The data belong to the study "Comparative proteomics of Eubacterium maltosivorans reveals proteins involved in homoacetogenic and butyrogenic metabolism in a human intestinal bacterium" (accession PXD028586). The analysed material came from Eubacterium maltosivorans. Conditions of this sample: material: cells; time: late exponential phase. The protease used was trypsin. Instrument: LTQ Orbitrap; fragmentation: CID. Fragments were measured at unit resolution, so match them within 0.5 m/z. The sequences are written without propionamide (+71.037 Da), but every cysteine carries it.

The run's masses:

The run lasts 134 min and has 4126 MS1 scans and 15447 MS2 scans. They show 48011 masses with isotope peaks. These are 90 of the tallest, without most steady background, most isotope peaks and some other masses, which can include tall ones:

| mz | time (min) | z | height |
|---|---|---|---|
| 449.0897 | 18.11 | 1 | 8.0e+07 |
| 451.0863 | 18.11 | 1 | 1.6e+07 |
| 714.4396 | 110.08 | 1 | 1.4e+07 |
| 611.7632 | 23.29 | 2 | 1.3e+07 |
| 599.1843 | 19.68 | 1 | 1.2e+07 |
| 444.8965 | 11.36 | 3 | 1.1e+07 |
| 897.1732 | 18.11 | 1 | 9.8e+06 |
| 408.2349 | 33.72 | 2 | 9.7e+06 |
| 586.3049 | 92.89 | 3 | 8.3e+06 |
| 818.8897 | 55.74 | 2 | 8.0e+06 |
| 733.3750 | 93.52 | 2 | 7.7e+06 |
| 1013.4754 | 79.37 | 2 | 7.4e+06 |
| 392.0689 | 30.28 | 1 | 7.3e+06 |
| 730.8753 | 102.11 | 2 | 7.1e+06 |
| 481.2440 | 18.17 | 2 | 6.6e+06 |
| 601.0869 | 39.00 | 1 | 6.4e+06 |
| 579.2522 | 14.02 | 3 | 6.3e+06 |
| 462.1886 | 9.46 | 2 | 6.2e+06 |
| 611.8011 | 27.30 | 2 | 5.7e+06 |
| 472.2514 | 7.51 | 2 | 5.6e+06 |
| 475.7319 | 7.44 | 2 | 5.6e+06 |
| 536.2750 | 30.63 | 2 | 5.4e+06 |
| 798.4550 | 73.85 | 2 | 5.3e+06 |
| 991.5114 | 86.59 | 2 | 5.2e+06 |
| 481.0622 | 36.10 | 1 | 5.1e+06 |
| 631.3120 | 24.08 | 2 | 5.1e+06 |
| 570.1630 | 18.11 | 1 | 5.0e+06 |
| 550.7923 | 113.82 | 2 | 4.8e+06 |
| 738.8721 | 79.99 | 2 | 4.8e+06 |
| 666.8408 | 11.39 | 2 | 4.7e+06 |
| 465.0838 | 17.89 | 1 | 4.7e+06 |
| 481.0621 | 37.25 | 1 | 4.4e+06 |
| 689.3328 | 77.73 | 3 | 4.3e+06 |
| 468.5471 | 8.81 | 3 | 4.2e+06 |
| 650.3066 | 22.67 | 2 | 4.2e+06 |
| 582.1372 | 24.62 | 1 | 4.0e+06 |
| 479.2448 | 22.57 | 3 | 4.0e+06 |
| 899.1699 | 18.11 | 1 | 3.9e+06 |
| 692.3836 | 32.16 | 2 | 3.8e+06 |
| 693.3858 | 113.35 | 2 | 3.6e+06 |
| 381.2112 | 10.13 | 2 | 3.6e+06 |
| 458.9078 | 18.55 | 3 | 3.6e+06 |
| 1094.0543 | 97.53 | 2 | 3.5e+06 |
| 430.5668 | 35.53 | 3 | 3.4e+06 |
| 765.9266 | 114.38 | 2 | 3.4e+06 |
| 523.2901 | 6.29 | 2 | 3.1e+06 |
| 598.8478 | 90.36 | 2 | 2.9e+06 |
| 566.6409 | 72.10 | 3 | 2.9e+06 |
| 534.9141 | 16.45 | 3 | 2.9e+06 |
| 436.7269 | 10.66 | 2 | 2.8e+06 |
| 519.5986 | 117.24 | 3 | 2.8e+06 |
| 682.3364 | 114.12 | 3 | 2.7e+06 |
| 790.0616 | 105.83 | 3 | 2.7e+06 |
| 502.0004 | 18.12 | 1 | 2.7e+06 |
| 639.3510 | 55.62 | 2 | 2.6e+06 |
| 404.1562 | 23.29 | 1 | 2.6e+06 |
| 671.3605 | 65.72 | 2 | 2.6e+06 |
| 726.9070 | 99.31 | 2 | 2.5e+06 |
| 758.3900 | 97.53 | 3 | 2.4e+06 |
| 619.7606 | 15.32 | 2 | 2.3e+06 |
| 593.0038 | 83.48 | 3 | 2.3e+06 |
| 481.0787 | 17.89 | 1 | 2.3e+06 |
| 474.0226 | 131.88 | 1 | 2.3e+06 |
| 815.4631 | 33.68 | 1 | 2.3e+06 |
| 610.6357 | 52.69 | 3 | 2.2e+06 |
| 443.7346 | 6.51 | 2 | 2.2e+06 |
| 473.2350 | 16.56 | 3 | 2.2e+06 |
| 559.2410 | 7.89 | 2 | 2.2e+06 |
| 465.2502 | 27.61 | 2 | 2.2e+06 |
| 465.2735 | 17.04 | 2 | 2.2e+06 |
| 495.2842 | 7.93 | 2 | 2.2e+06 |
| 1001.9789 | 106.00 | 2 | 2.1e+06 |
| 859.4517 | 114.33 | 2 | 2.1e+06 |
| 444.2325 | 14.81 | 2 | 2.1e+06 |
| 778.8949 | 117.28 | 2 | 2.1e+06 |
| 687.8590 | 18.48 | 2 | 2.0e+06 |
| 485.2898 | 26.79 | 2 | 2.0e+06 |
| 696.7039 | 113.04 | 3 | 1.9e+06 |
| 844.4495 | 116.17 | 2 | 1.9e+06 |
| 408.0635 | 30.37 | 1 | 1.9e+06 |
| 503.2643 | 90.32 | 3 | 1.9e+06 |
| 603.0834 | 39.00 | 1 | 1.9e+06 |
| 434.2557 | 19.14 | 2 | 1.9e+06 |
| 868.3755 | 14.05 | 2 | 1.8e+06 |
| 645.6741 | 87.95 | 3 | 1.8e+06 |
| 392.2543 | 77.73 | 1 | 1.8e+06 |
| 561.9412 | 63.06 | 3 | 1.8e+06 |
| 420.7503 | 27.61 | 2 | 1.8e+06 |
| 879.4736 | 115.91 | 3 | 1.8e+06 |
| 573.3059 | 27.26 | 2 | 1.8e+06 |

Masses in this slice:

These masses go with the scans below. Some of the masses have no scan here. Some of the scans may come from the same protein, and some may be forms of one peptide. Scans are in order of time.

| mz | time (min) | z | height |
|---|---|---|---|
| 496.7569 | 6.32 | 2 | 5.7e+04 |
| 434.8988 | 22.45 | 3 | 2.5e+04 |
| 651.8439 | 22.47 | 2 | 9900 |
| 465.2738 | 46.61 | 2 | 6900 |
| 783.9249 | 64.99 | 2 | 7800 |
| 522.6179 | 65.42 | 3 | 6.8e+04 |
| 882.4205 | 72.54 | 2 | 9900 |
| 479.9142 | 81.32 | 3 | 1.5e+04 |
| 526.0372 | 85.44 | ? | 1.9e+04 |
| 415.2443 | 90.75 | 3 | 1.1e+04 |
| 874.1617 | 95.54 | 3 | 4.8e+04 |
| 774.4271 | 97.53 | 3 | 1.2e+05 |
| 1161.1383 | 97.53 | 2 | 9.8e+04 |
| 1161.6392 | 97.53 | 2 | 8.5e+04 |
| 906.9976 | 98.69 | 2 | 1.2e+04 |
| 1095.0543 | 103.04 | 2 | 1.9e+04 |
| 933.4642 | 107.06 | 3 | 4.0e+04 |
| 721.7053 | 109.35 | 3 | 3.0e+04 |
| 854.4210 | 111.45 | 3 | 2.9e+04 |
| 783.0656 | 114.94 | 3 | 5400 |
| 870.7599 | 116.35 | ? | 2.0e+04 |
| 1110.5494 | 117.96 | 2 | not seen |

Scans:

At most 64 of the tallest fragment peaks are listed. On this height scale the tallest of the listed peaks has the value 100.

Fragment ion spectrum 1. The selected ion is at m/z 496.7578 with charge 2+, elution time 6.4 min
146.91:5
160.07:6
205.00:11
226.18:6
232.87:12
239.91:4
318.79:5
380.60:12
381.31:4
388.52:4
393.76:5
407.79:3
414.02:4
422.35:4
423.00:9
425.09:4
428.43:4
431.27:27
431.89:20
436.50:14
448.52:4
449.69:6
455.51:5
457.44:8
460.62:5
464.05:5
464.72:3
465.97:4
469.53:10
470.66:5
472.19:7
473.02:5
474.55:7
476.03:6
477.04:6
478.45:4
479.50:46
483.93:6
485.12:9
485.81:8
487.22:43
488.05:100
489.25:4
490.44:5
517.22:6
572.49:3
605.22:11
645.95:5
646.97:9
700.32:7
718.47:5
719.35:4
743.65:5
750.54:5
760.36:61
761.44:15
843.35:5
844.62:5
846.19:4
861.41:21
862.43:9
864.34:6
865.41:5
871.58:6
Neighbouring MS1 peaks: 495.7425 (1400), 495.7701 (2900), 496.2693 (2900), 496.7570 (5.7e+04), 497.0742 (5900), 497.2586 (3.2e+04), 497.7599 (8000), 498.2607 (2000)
Suggested sequence: MTNEELKK
Reliability: very strong, 99%
Could also be: none close
Interpreted peaks: 205.00 [a2+], 232.87 [b2+], 380.60 [y6++], 431.27 [y7++], 476.03 [b4+], 488.05 [prec-H2O++], 517.22 [y4+], 605.22 [b5+], 700.32 [b6-H2O+], 760.36 [y6+], 761.44 [y6+ 13C], 843.35 [y7-H2O+], 861.41 [y7+], 862.43 [y7+ 13C]

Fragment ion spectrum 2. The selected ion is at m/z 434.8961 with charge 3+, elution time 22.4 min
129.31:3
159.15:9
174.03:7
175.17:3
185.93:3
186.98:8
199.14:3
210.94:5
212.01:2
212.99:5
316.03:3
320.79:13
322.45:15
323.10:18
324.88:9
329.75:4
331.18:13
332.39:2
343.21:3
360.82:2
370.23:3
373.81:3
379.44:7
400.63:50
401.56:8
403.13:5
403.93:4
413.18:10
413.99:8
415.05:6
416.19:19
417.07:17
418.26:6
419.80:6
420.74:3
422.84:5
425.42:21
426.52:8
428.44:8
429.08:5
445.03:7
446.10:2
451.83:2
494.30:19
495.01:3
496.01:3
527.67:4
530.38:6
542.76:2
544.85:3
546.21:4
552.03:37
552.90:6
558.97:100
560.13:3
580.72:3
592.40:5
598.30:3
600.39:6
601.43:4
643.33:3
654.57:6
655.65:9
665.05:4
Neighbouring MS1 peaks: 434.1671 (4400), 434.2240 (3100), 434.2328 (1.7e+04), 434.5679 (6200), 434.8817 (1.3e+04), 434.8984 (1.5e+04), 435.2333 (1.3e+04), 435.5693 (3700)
Suggested sequence: SVEVMVKGPGSGR
Reliability: strong, 90%
Could also be: none close
Interpreted peaks: 159.15 [a2+], 186.98 [b2+], 320.79 [y7-H2O++], 323.10 [b6++], 416.19 [b8++], 494.30 [y10++], 530.38 [y6+], 546.21 [b5+], 558.97 [y11++]

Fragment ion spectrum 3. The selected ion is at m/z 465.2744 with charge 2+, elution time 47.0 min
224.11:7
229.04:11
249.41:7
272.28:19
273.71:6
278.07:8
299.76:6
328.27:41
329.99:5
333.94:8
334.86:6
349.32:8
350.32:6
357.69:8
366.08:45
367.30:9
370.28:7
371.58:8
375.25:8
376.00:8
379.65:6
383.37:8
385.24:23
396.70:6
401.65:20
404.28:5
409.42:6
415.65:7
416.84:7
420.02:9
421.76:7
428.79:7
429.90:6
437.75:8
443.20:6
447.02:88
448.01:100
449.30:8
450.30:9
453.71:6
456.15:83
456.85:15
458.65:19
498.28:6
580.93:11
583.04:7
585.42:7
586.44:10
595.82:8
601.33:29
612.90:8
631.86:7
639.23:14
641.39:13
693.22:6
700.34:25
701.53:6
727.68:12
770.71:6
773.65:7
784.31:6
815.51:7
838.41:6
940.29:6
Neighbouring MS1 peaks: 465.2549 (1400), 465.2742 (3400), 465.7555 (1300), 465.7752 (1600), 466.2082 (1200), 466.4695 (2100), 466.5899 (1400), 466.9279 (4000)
Suggested sequence: TTAASLIPR
Reliability: very strong, 99%
Could also be: none close
Interpreted peaks: 272.28 [y2+], 385.24 [y3+], 456.15 [prec-H2O++], 498.28 [y4+], 585.42 [y5+], 727.68 [y7+]

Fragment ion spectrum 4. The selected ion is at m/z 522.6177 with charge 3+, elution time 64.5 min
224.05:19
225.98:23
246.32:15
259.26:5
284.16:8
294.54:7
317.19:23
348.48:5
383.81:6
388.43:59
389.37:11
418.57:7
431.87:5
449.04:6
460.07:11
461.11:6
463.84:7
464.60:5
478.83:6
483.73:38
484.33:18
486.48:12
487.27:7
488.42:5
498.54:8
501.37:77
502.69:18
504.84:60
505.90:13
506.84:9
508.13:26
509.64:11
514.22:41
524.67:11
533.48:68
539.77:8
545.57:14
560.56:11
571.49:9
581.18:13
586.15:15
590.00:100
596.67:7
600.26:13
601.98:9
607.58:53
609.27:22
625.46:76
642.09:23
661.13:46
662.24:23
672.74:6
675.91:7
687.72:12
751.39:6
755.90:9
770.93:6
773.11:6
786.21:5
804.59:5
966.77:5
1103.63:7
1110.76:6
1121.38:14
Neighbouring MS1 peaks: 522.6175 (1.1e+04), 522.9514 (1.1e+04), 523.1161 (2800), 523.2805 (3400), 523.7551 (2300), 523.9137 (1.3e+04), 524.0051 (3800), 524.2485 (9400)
Suggested sequence: SARPDAPAEAVLAAAR
Reliability: very strong, 99%
Could also be: none close
Interpreted peaks: 246.32 [y2+], 317.19 [y3+], 348.48 [b7++], 383.81 [b8++], 388.43 [y4+], 389.37 [y4+ 13C], 483.73 [b10++], 501.37 [y5+], 533.48 [b11++], 590.00 [b12++], 600.26 [y6+], 625.46 [b13++], 661.13 [b14++]

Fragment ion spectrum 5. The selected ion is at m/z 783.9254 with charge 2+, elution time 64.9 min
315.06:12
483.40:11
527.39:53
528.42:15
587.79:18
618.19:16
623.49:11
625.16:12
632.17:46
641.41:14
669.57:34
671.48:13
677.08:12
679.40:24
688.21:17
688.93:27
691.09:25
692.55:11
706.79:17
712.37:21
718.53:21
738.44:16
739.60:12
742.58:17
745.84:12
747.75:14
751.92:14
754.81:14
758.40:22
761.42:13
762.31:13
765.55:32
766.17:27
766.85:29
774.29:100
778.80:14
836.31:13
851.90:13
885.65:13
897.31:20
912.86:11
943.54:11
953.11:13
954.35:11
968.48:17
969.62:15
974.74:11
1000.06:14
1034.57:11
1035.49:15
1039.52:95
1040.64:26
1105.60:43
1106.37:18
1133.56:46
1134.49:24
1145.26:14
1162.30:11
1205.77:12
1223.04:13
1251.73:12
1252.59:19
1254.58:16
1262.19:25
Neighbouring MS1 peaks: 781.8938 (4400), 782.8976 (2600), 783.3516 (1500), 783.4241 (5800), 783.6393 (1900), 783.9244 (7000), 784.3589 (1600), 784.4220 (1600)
Suggested sequence: SARPDAPAEAVLAAAR via the M+1 peak
Reliability: very strong, 99%
Could also be: none close
Interpreted peaks: 315.06 [b3+], 483.40 [y5-H2O+], 527.39 [b5+], 528.42 [b5+ 13C], 671.48 [y7+], 774.29 [prec-H2O++], 968.48 [y10+], 1039.52 [y11+], 1040.64 [y11+ 13C], 1251.73 [y13+]

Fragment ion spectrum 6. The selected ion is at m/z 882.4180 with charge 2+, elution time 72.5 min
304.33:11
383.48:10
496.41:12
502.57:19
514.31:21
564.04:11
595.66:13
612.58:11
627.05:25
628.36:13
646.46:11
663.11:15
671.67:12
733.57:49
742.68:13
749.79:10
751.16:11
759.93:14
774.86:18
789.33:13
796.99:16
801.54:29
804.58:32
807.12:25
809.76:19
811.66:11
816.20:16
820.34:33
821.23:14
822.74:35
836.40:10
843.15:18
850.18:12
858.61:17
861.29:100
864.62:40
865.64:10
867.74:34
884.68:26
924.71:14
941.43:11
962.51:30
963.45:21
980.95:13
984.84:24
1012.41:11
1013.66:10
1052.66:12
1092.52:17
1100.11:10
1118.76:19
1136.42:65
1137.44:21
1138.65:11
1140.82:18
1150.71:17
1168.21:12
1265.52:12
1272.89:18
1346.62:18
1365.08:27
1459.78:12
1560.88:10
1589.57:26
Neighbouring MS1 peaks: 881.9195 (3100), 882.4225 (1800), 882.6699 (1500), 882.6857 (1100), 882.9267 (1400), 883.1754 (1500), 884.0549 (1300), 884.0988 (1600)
Suggested sequence: VALDDICTGASNDIER via the M+1 peak
Reliability: very strong, 99%
Could also be: none close
Interpreted peaks: 304.33 [y2+], 496.41 [b5-H2O+], 514.31 [b5+], 628.36 [y5-H2O+], 646.46 [y5+], 733.57 [y6+], 796.99 [y14++], 801.54 [b7+], 804.58 [y7+], 861.29 [y8+], 941.43 [b9-H2O+], 962.51 [y9+], 963.45 [y9+ 13C], 1012.41 [b10-H2O+], 1136.42 [y10+], 1137.44 [y10+ 13C], 1346.62 [b13+], 1459.78 [b14+]

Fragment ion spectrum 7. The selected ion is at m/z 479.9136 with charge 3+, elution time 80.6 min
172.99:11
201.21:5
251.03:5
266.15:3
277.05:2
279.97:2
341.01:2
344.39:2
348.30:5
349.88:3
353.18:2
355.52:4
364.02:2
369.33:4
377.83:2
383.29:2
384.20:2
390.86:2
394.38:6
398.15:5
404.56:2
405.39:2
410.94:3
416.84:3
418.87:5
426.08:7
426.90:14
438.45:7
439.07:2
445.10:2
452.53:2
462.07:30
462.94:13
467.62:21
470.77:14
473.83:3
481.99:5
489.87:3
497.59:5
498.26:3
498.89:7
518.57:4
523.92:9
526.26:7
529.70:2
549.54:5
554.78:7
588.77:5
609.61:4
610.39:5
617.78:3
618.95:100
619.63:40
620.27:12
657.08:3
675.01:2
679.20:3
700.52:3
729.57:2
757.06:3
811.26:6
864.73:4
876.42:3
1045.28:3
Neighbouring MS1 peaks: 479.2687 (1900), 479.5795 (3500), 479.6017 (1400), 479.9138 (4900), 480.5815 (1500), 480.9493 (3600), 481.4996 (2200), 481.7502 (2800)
Suggested sequence: SLEEIQKEFEGK via the M+1 peak
Reliability: strong, 95%
Could also be: none close
Interpreted peaks: 172.99 [a2+], 201.21 [b2+], 369.33 [y6++], 462.07 [y4-H2O+], 489.87 [y8++], 618.95 [y10++], 700.52 [b6+]

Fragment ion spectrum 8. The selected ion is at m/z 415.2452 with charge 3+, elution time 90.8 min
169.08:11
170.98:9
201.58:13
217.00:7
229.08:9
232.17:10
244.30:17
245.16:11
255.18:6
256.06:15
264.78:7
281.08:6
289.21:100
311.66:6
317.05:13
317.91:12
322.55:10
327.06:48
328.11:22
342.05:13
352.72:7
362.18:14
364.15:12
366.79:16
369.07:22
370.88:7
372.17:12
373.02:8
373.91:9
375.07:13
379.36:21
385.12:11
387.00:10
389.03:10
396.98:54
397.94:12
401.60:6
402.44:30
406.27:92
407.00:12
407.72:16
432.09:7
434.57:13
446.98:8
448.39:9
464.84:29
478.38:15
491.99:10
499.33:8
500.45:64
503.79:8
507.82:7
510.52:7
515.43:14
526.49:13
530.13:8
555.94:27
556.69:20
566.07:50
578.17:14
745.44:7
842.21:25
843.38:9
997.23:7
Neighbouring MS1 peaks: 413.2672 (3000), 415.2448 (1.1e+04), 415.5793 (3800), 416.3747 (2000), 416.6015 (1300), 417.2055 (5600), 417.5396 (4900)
Suggested sequence: LMDKIAGLLGGR
Reliability: very strong, 99%
Could also be: none close
Interpreted peaks: 232.17 [y2+], 289.21 [y3+], 322.55 [y7++], 402.44 [y4+], 478.38 [b9++], 500.45 [y10++], 515.43 [y5+], 526.49 [b11-H2O++], 566.07 [y11++]

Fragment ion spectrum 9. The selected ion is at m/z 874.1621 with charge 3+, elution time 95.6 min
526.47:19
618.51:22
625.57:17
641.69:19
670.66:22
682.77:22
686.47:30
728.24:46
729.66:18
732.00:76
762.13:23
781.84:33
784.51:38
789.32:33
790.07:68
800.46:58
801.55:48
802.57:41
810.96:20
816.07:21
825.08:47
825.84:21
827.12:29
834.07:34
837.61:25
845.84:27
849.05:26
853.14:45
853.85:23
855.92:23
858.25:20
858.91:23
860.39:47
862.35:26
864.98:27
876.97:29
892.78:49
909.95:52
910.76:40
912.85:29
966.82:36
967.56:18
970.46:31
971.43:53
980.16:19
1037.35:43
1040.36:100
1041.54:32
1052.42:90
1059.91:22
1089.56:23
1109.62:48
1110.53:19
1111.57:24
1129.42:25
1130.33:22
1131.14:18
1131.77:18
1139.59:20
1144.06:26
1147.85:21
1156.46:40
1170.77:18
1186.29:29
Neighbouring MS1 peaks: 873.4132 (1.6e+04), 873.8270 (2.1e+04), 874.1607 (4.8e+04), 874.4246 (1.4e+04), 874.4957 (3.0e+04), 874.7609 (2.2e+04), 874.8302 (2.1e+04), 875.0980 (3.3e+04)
Suggested sequence: IGKGAVVAAGSVVTEDIPAGVVVAGSPAK via the M+1 peak
Reliability: moderate, 65%
Could also be: none close
Interpreted peaks: 728.24 [y8+], 784.51 [b17++], 1052.42 [y12+], 1109.62 [b13+ or b25++]

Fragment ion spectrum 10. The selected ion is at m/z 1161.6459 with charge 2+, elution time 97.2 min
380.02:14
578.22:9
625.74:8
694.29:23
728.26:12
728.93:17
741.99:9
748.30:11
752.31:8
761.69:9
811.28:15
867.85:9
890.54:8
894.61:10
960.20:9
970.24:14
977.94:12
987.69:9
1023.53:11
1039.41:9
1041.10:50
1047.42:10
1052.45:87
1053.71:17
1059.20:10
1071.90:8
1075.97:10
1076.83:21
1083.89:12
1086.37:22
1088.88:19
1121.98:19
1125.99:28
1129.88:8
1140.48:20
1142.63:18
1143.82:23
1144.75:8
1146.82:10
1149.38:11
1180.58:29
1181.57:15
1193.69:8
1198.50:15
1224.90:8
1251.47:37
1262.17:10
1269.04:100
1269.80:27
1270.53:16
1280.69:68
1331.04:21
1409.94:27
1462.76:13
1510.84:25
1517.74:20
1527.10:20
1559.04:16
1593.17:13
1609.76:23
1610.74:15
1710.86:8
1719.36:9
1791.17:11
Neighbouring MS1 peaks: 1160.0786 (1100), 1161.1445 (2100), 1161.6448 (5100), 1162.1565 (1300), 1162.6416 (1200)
Suggested sequence: GAVVAAGSVVTEDIPAGVVVAGSPAK via the M+1 peak
Reliability: strong, 90%
Could also be: none close
Interpreted peaks: 694.29 [b9-H2O+], 728.26 [y8+], 811.28 [b10+], 894.61 [b11-H2O+], 1023.53 [b12-H2O+], 1052.45 [y12+], 1251.47 [b14-H2O+], 1280.69 [y14+], 1409.94 [y15+], 1510.84 [y16+], 1609.76 [y17+], 1610.74 [y17+ 13C]

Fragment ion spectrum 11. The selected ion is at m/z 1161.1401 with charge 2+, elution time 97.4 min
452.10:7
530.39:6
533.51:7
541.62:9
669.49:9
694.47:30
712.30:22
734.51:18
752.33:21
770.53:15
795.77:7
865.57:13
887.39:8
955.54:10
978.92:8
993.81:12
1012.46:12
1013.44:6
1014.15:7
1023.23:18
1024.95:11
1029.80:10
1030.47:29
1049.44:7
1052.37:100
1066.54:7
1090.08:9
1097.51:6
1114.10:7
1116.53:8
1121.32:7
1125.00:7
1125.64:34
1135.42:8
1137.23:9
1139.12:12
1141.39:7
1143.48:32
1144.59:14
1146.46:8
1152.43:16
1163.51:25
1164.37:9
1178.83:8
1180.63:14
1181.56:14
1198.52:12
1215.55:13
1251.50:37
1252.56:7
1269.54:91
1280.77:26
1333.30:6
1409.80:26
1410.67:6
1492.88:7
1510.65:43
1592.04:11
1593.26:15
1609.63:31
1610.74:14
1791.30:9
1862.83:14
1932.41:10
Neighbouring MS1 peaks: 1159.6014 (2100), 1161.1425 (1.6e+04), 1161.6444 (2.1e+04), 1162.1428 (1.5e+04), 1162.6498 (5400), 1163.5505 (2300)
Suggested sequence: GAVVAAGSVVTEDIPAGVVVAGSPAK
Reliability: strong, 90%
Could also be: none close
Interpreted peaks: 452.10 [b6-NH3+], 530.39 [y6+], 712.30 [b9+], 955.54 [y11+], 1023.23 [b12-H2O+], 1052.37 [y12+], 1097.51 [y24++], 1251.50 [b14-H2O+], 1252.56 [b14-H2O+ 13C], 1269.54 [b14+], 1280.77 [y14+], 1409.80 [y15+], 1410.67 [y15+ 13C], 1510.65 [y16+], 1609.63 [y17+], 1610.74 [y17+ 13C], 1862.83 [b21+]

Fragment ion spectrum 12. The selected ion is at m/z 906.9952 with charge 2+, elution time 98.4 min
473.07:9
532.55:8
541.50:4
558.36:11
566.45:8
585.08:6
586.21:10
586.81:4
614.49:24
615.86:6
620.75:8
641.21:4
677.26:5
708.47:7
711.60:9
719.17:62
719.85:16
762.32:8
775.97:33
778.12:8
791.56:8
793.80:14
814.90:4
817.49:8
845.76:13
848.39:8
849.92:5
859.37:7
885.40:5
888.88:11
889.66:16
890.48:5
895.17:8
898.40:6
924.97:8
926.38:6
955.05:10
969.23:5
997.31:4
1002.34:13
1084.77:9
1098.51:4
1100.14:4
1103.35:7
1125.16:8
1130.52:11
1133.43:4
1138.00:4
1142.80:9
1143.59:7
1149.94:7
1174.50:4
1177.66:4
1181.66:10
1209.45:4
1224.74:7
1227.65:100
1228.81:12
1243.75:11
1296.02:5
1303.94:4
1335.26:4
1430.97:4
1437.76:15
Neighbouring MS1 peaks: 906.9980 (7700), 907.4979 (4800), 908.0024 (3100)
Suggested sequence: VYLPIPQNADQISNIK
Reliability: very strong, 99%
Could also be: none close
Interpreted peaks: 473.07 [b4+], 558.36 [a5+], 586.21 [b5+], 614.49 [y11++], 719.17 [y13++], 775.97 [y14++], 817.49 [y7+], 848.39 [y15-H2O++], 1002.34 [y9+], 1130.52 [y10+], 1209.45 [y11-H2O+], 1227.65 [y11+], 1228.81 [y11+ 13C], 1437.76 [y13+]

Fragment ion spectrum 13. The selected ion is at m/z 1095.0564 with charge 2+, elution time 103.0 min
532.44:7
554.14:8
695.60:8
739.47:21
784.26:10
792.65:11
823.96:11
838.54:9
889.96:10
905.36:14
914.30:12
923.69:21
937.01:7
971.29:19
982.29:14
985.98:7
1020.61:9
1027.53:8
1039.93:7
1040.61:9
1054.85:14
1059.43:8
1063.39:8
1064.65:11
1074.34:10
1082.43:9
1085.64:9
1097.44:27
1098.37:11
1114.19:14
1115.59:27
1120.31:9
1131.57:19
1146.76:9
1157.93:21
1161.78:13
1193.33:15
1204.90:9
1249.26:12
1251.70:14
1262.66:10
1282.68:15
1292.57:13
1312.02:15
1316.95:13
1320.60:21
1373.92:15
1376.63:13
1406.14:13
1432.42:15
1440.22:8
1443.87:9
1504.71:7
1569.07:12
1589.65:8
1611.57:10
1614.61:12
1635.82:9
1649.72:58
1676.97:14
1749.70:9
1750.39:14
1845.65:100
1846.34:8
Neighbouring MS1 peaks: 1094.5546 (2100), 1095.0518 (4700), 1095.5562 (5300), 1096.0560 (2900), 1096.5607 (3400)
Suggested sequence: LPLDDGKPLDEGNIGDPVPEV
Reliability: strong, 90%
Could also be: none close
Interpreted peaks: 532.44 [b10++], 554.14 [b5+], 1027.53 [b20-H2O++], 1085.64 [prec-H2O++], 1193.33 [b11+], 1432.42 [y14-H2O+], 1635.82 [y16+], 1649.72 [b16+], 1750.39 [y17+], 1845.65 [b18+]

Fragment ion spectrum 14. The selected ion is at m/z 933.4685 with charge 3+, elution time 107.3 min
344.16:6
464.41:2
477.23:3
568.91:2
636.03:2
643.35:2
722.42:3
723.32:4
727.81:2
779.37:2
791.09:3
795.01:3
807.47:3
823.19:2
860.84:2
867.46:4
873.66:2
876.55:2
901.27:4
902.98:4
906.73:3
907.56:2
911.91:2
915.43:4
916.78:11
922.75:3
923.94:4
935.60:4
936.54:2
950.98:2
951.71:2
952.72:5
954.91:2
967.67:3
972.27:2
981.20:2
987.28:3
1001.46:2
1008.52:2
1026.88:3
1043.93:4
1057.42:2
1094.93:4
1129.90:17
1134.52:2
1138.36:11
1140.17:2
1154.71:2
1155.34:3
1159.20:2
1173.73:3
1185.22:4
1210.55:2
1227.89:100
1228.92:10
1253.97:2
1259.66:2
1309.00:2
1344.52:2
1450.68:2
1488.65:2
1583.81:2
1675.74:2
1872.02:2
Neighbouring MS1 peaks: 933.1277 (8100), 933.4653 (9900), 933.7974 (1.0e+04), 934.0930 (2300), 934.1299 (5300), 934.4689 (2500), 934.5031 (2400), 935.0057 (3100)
Suggested sequence: AMYSRLPLDDGKPLDEGNIGDPVPEV via the M+1 peak
Reliability: moderate, 65%
Could also be: AMYSRLPLDDGKPLDEGN[+0.9840]IGDPVPEV (very weak, 25%)
Interpreted peaks, assuming the first: 344.16 [y3+], 722.42 [b6+], 807.47 [y8-H2O+], 915.43 [b8-NH3+], 981.20 [y19-H2O++], 987.28 [b18++], 1094.93 [y21++], 1129.90 [b21++], 1134.52 [a10+], 1227.89 [b23++], 1450.68 [y14+]

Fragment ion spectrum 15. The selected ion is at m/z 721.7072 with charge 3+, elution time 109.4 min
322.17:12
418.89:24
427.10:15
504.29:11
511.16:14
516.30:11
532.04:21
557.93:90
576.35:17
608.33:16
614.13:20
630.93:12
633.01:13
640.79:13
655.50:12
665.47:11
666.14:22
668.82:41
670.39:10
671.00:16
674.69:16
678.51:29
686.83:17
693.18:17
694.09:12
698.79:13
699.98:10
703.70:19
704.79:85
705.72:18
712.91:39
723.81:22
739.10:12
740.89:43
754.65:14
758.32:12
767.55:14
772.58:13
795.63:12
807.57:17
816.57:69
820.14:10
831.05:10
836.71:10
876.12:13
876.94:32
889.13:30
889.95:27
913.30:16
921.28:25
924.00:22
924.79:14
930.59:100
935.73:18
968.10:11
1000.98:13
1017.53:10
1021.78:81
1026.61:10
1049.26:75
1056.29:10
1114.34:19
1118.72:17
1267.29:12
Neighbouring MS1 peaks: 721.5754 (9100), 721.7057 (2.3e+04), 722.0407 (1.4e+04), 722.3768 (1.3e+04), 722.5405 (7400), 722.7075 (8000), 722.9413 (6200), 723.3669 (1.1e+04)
Suggested sequence: CEDIFEKLPQGIDTVVGTK
Reliability: very strong, 99%
Could also be: none close
Interpreted peaks: 418.89 [b3+], 532.04 [b4+], 557.93 [y11++], 614.13 [y12++], 666.14 [b11++], 678.51 [y13++], 816.57 [y15++], 831.05 [b14++], 889.13 [y9+], 930.59 [y17++], 1017.53 [y10+], 1049.26 [b8+], 1114.34 [y11+]

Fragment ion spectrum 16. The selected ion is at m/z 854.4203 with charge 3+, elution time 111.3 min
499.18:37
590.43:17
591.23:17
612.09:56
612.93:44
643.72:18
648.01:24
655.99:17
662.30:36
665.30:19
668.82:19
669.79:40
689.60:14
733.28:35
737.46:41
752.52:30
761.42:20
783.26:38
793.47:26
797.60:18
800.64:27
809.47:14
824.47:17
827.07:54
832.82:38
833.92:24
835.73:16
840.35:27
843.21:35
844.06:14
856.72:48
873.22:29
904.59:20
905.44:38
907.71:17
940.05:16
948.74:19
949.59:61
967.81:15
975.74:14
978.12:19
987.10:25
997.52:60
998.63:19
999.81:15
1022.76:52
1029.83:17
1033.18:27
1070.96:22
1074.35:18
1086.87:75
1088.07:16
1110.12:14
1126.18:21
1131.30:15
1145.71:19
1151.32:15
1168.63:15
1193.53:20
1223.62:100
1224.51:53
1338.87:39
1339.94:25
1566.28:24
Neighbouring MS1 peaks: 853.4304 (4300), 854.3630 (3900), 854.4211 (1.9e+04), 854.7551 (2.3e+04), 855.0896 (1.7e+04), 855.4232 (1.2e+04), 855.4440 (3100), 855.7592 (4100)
Suggested sequence: FNQQFSPTFKLPEPYFGETGAR
Reliability: very strong, 99%
Could also be: none close
Interpreted peaks: 590.43 [y6+], 665.30 [b5+], 668.82 [y12++], 669.79 [b11++], 733.28 [y13++], 737.46 [y7+], 752.52 [b6+], 783.26 [b13++], 797.60 [y14-H2O++], 905.44 [y16++], 940.05 [y17-H2O++], 997.52 [y9+], 998.63 [y9+ 13C], 1022.76 [y18++], 1086.87 [y19++], 1223.62 [y11+], 1224.51 [y11+ 13C], 1338.87 [b11+], 1339.94 [b11+ 13C]

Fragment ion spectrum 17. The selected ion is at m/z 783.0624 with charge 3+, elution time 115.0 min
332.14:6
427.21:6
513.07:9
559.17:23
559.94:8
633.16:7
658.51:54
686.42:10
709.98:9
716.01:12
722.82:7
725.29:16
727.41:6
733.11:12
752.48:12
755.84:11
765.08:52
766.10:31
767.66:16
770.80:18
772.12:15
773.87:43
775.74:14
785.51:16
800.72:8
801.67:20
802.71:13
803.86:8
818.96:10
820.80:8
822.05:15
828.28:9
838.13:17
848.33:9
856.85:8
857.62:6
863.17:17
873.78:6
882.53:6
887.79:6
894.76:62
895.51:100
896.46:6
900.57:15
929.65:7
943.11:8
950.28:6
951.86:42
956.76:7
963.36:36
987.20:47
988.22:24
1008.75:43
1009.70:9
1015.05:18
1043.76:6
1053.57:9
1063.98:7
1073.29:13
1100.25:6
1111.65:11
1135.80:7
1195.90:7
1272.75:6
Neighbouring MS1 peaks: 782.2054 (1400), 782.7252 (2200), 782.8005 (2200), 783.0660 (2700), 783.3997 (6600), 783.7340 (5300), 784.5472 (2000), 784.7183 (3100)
Suggested sequence: SDENINGFVSLLDDPDTVIRK
Reliability: strong, 90%
Could also be: none close
Interpreted peaks: 332.14 [b3+], 559.17 [b5+], 686.42 [y12++], 716.01 [y19+++], 828.28 [y7+], 838.13 [y15++], 894.76 [y16++], 951.86 [y17++], 1008.75 [y18++], 1073.29 [y19++]

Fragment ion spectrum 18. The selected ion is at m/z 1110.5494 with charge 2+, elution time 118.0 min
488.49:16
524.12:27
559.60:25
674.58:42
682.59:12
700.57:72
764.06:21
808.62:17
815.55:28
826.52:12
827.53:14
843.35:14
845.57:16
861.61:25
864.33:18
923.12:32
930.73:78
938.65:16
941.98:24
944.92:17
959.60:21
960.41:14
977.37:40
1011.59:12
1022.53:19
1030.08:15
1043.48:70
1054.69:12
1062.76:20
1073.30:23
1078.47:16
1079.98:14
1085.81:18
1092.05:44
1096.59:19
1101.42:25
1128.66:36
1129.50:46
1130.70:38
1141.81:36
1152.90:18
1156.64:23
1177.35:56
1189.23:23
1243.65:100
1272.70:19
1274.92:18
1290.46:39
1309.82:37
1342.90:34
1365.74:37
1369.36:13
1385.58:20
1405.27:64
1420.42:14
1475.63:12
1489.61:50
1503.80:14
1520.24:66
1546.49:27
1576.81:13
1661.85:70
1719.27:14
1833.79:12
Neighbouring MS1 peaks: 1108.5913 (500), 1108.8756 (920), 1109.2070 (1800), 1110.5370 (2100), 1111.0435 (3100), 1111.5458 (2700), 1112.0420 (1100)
Suggested sequence: SDENIN[+0.9840]GFVSLLDDPDTVIR
Reliability: strong, 95%
Could also be: none close
Interpreted peaks: 488.49 [y4+], 700.57 [y6+], 815.55 [y7+], 944.92 [y17++], 977.37 [b9+], 1043.48 [y9+], 1101.42 [prec-H2O++], 1156.64 [y10+], 1177.35 [b11+], 1243.65 [y11+], 1272.70 [b12-H2O+], 1290.46 [b12+], 1342.90 [y12+], 1489.61 [y13+], 1661.85 [y15+], 1833.79 [b17+]

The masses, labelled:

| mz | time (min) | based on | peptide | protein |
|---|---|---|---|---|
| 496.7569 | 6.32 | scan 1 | MTNEELKK | dapD |
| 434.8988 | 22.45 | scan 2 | SVEVMVKGPGSGR | rpsK |
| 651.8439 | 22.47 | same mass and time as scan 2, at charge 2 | SVEVMVKGPGSGR | rpsK |
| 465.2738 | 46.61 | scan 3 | TTAASLIPR | ABC transporter ATP-binding protein (A0A4P9CDT6) |
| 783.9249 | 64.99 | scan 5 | SARPDAPAEAVLAAAR via the M+1 peak | ABC transporter ATP-binding protein (A0A4P9CDT6) |
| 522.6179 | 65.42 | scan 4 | SARPDAPAEAVLAAAR | ABC transporter ATP-binding protein (A0A4P9CDT6) |
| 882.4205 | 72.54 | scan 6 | VALDDICTGASNDIER via the M+1 peak | ftsH |
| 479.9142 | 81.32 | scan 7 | SLEEIQKEFEGK via the M+1 peak | trpS |
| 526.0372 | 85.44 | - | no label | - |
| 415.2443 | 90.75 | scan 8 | LMDKIAGLLGGR | ftsH |
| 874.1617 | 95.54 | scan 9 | IGKGAVVAAGSVVTEDIPAGVVVAGSPAK via the M+1 peak (uncertain) | dapD, if the peptide is right |
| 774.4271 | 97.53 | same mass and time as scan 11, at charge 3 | GAVVAAGSVVTEDIPAGVVVAGSPAK | dapD |
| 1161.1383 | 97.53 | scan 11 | GAVVAAGSVVTEDIPAGVVVAGSPAK | dapD |
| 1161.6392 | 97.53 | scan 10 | GAVVAAGSVVTEDIPAGVVVAGSPAK via the M+1 peak | dapD |
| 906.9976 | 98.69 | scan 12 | VYLPIPQNADQISNIK | Transglutaminase (A0A4P9C6Z5) |
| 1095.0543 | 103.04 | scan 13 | LPLDDGKPLDEGNIGDPVPEV | ftsH |
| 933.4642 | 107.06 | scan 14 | AMYSRLPLDDGKPLDEGNIGDPVPEV via the M+1 peak (uncertain) | ftsH |
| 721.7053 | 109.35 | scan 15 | CEDIFEKLPQGIDTVVGTK | ABC transporter ATP-binding protein (A0A4P9CDT6) |
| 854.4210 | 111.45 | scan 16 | FNQQFSPTFKLPEPYFGETGAR | trpS |
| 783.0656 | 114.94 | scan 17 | SDENINGFVSLLDDPDTVIRK | trpS |
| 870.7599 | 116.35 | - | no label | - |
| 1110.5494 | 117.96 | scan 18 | SDENIN[+0.9840]GFVSLLDDPDTVIR | trpS |

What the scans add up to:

- Scans 1, 10 and 11: 2 peptides of 2,3,4,5-tetrahydropyridine-2,6-dicarboxylate N-acetyltransferase (dapD, A0A4P9CD25). These scans cover residues 1-8 and 197-222 of its 243 residues. Scan 9 may belong here too.
- Scans 3, 4, 5 and 15: 3 peptides of ABC transporter ATP-binding protein (CPZ25_017515, A0A4P9CDT6). These scans cover residues 385-393, 441-456 and 460-478 of its 594 residues.
- Scans 6, 8, 13 and 14: 4 peptides of ATP-dependent zinc metalloprotease FtsH (ftsH, A0A4P9CFT2). These scans cover residues 468-479, 484-499 and 596-621 of its 621 residues.
- Scans 7, 16, 17 and 18: 4 peptides of Tryptophan--tRNA ligase (trpS, A0A4V1GMD9). These scans cover residues 167-188, 202-222 and 258-269 of its 334 residues.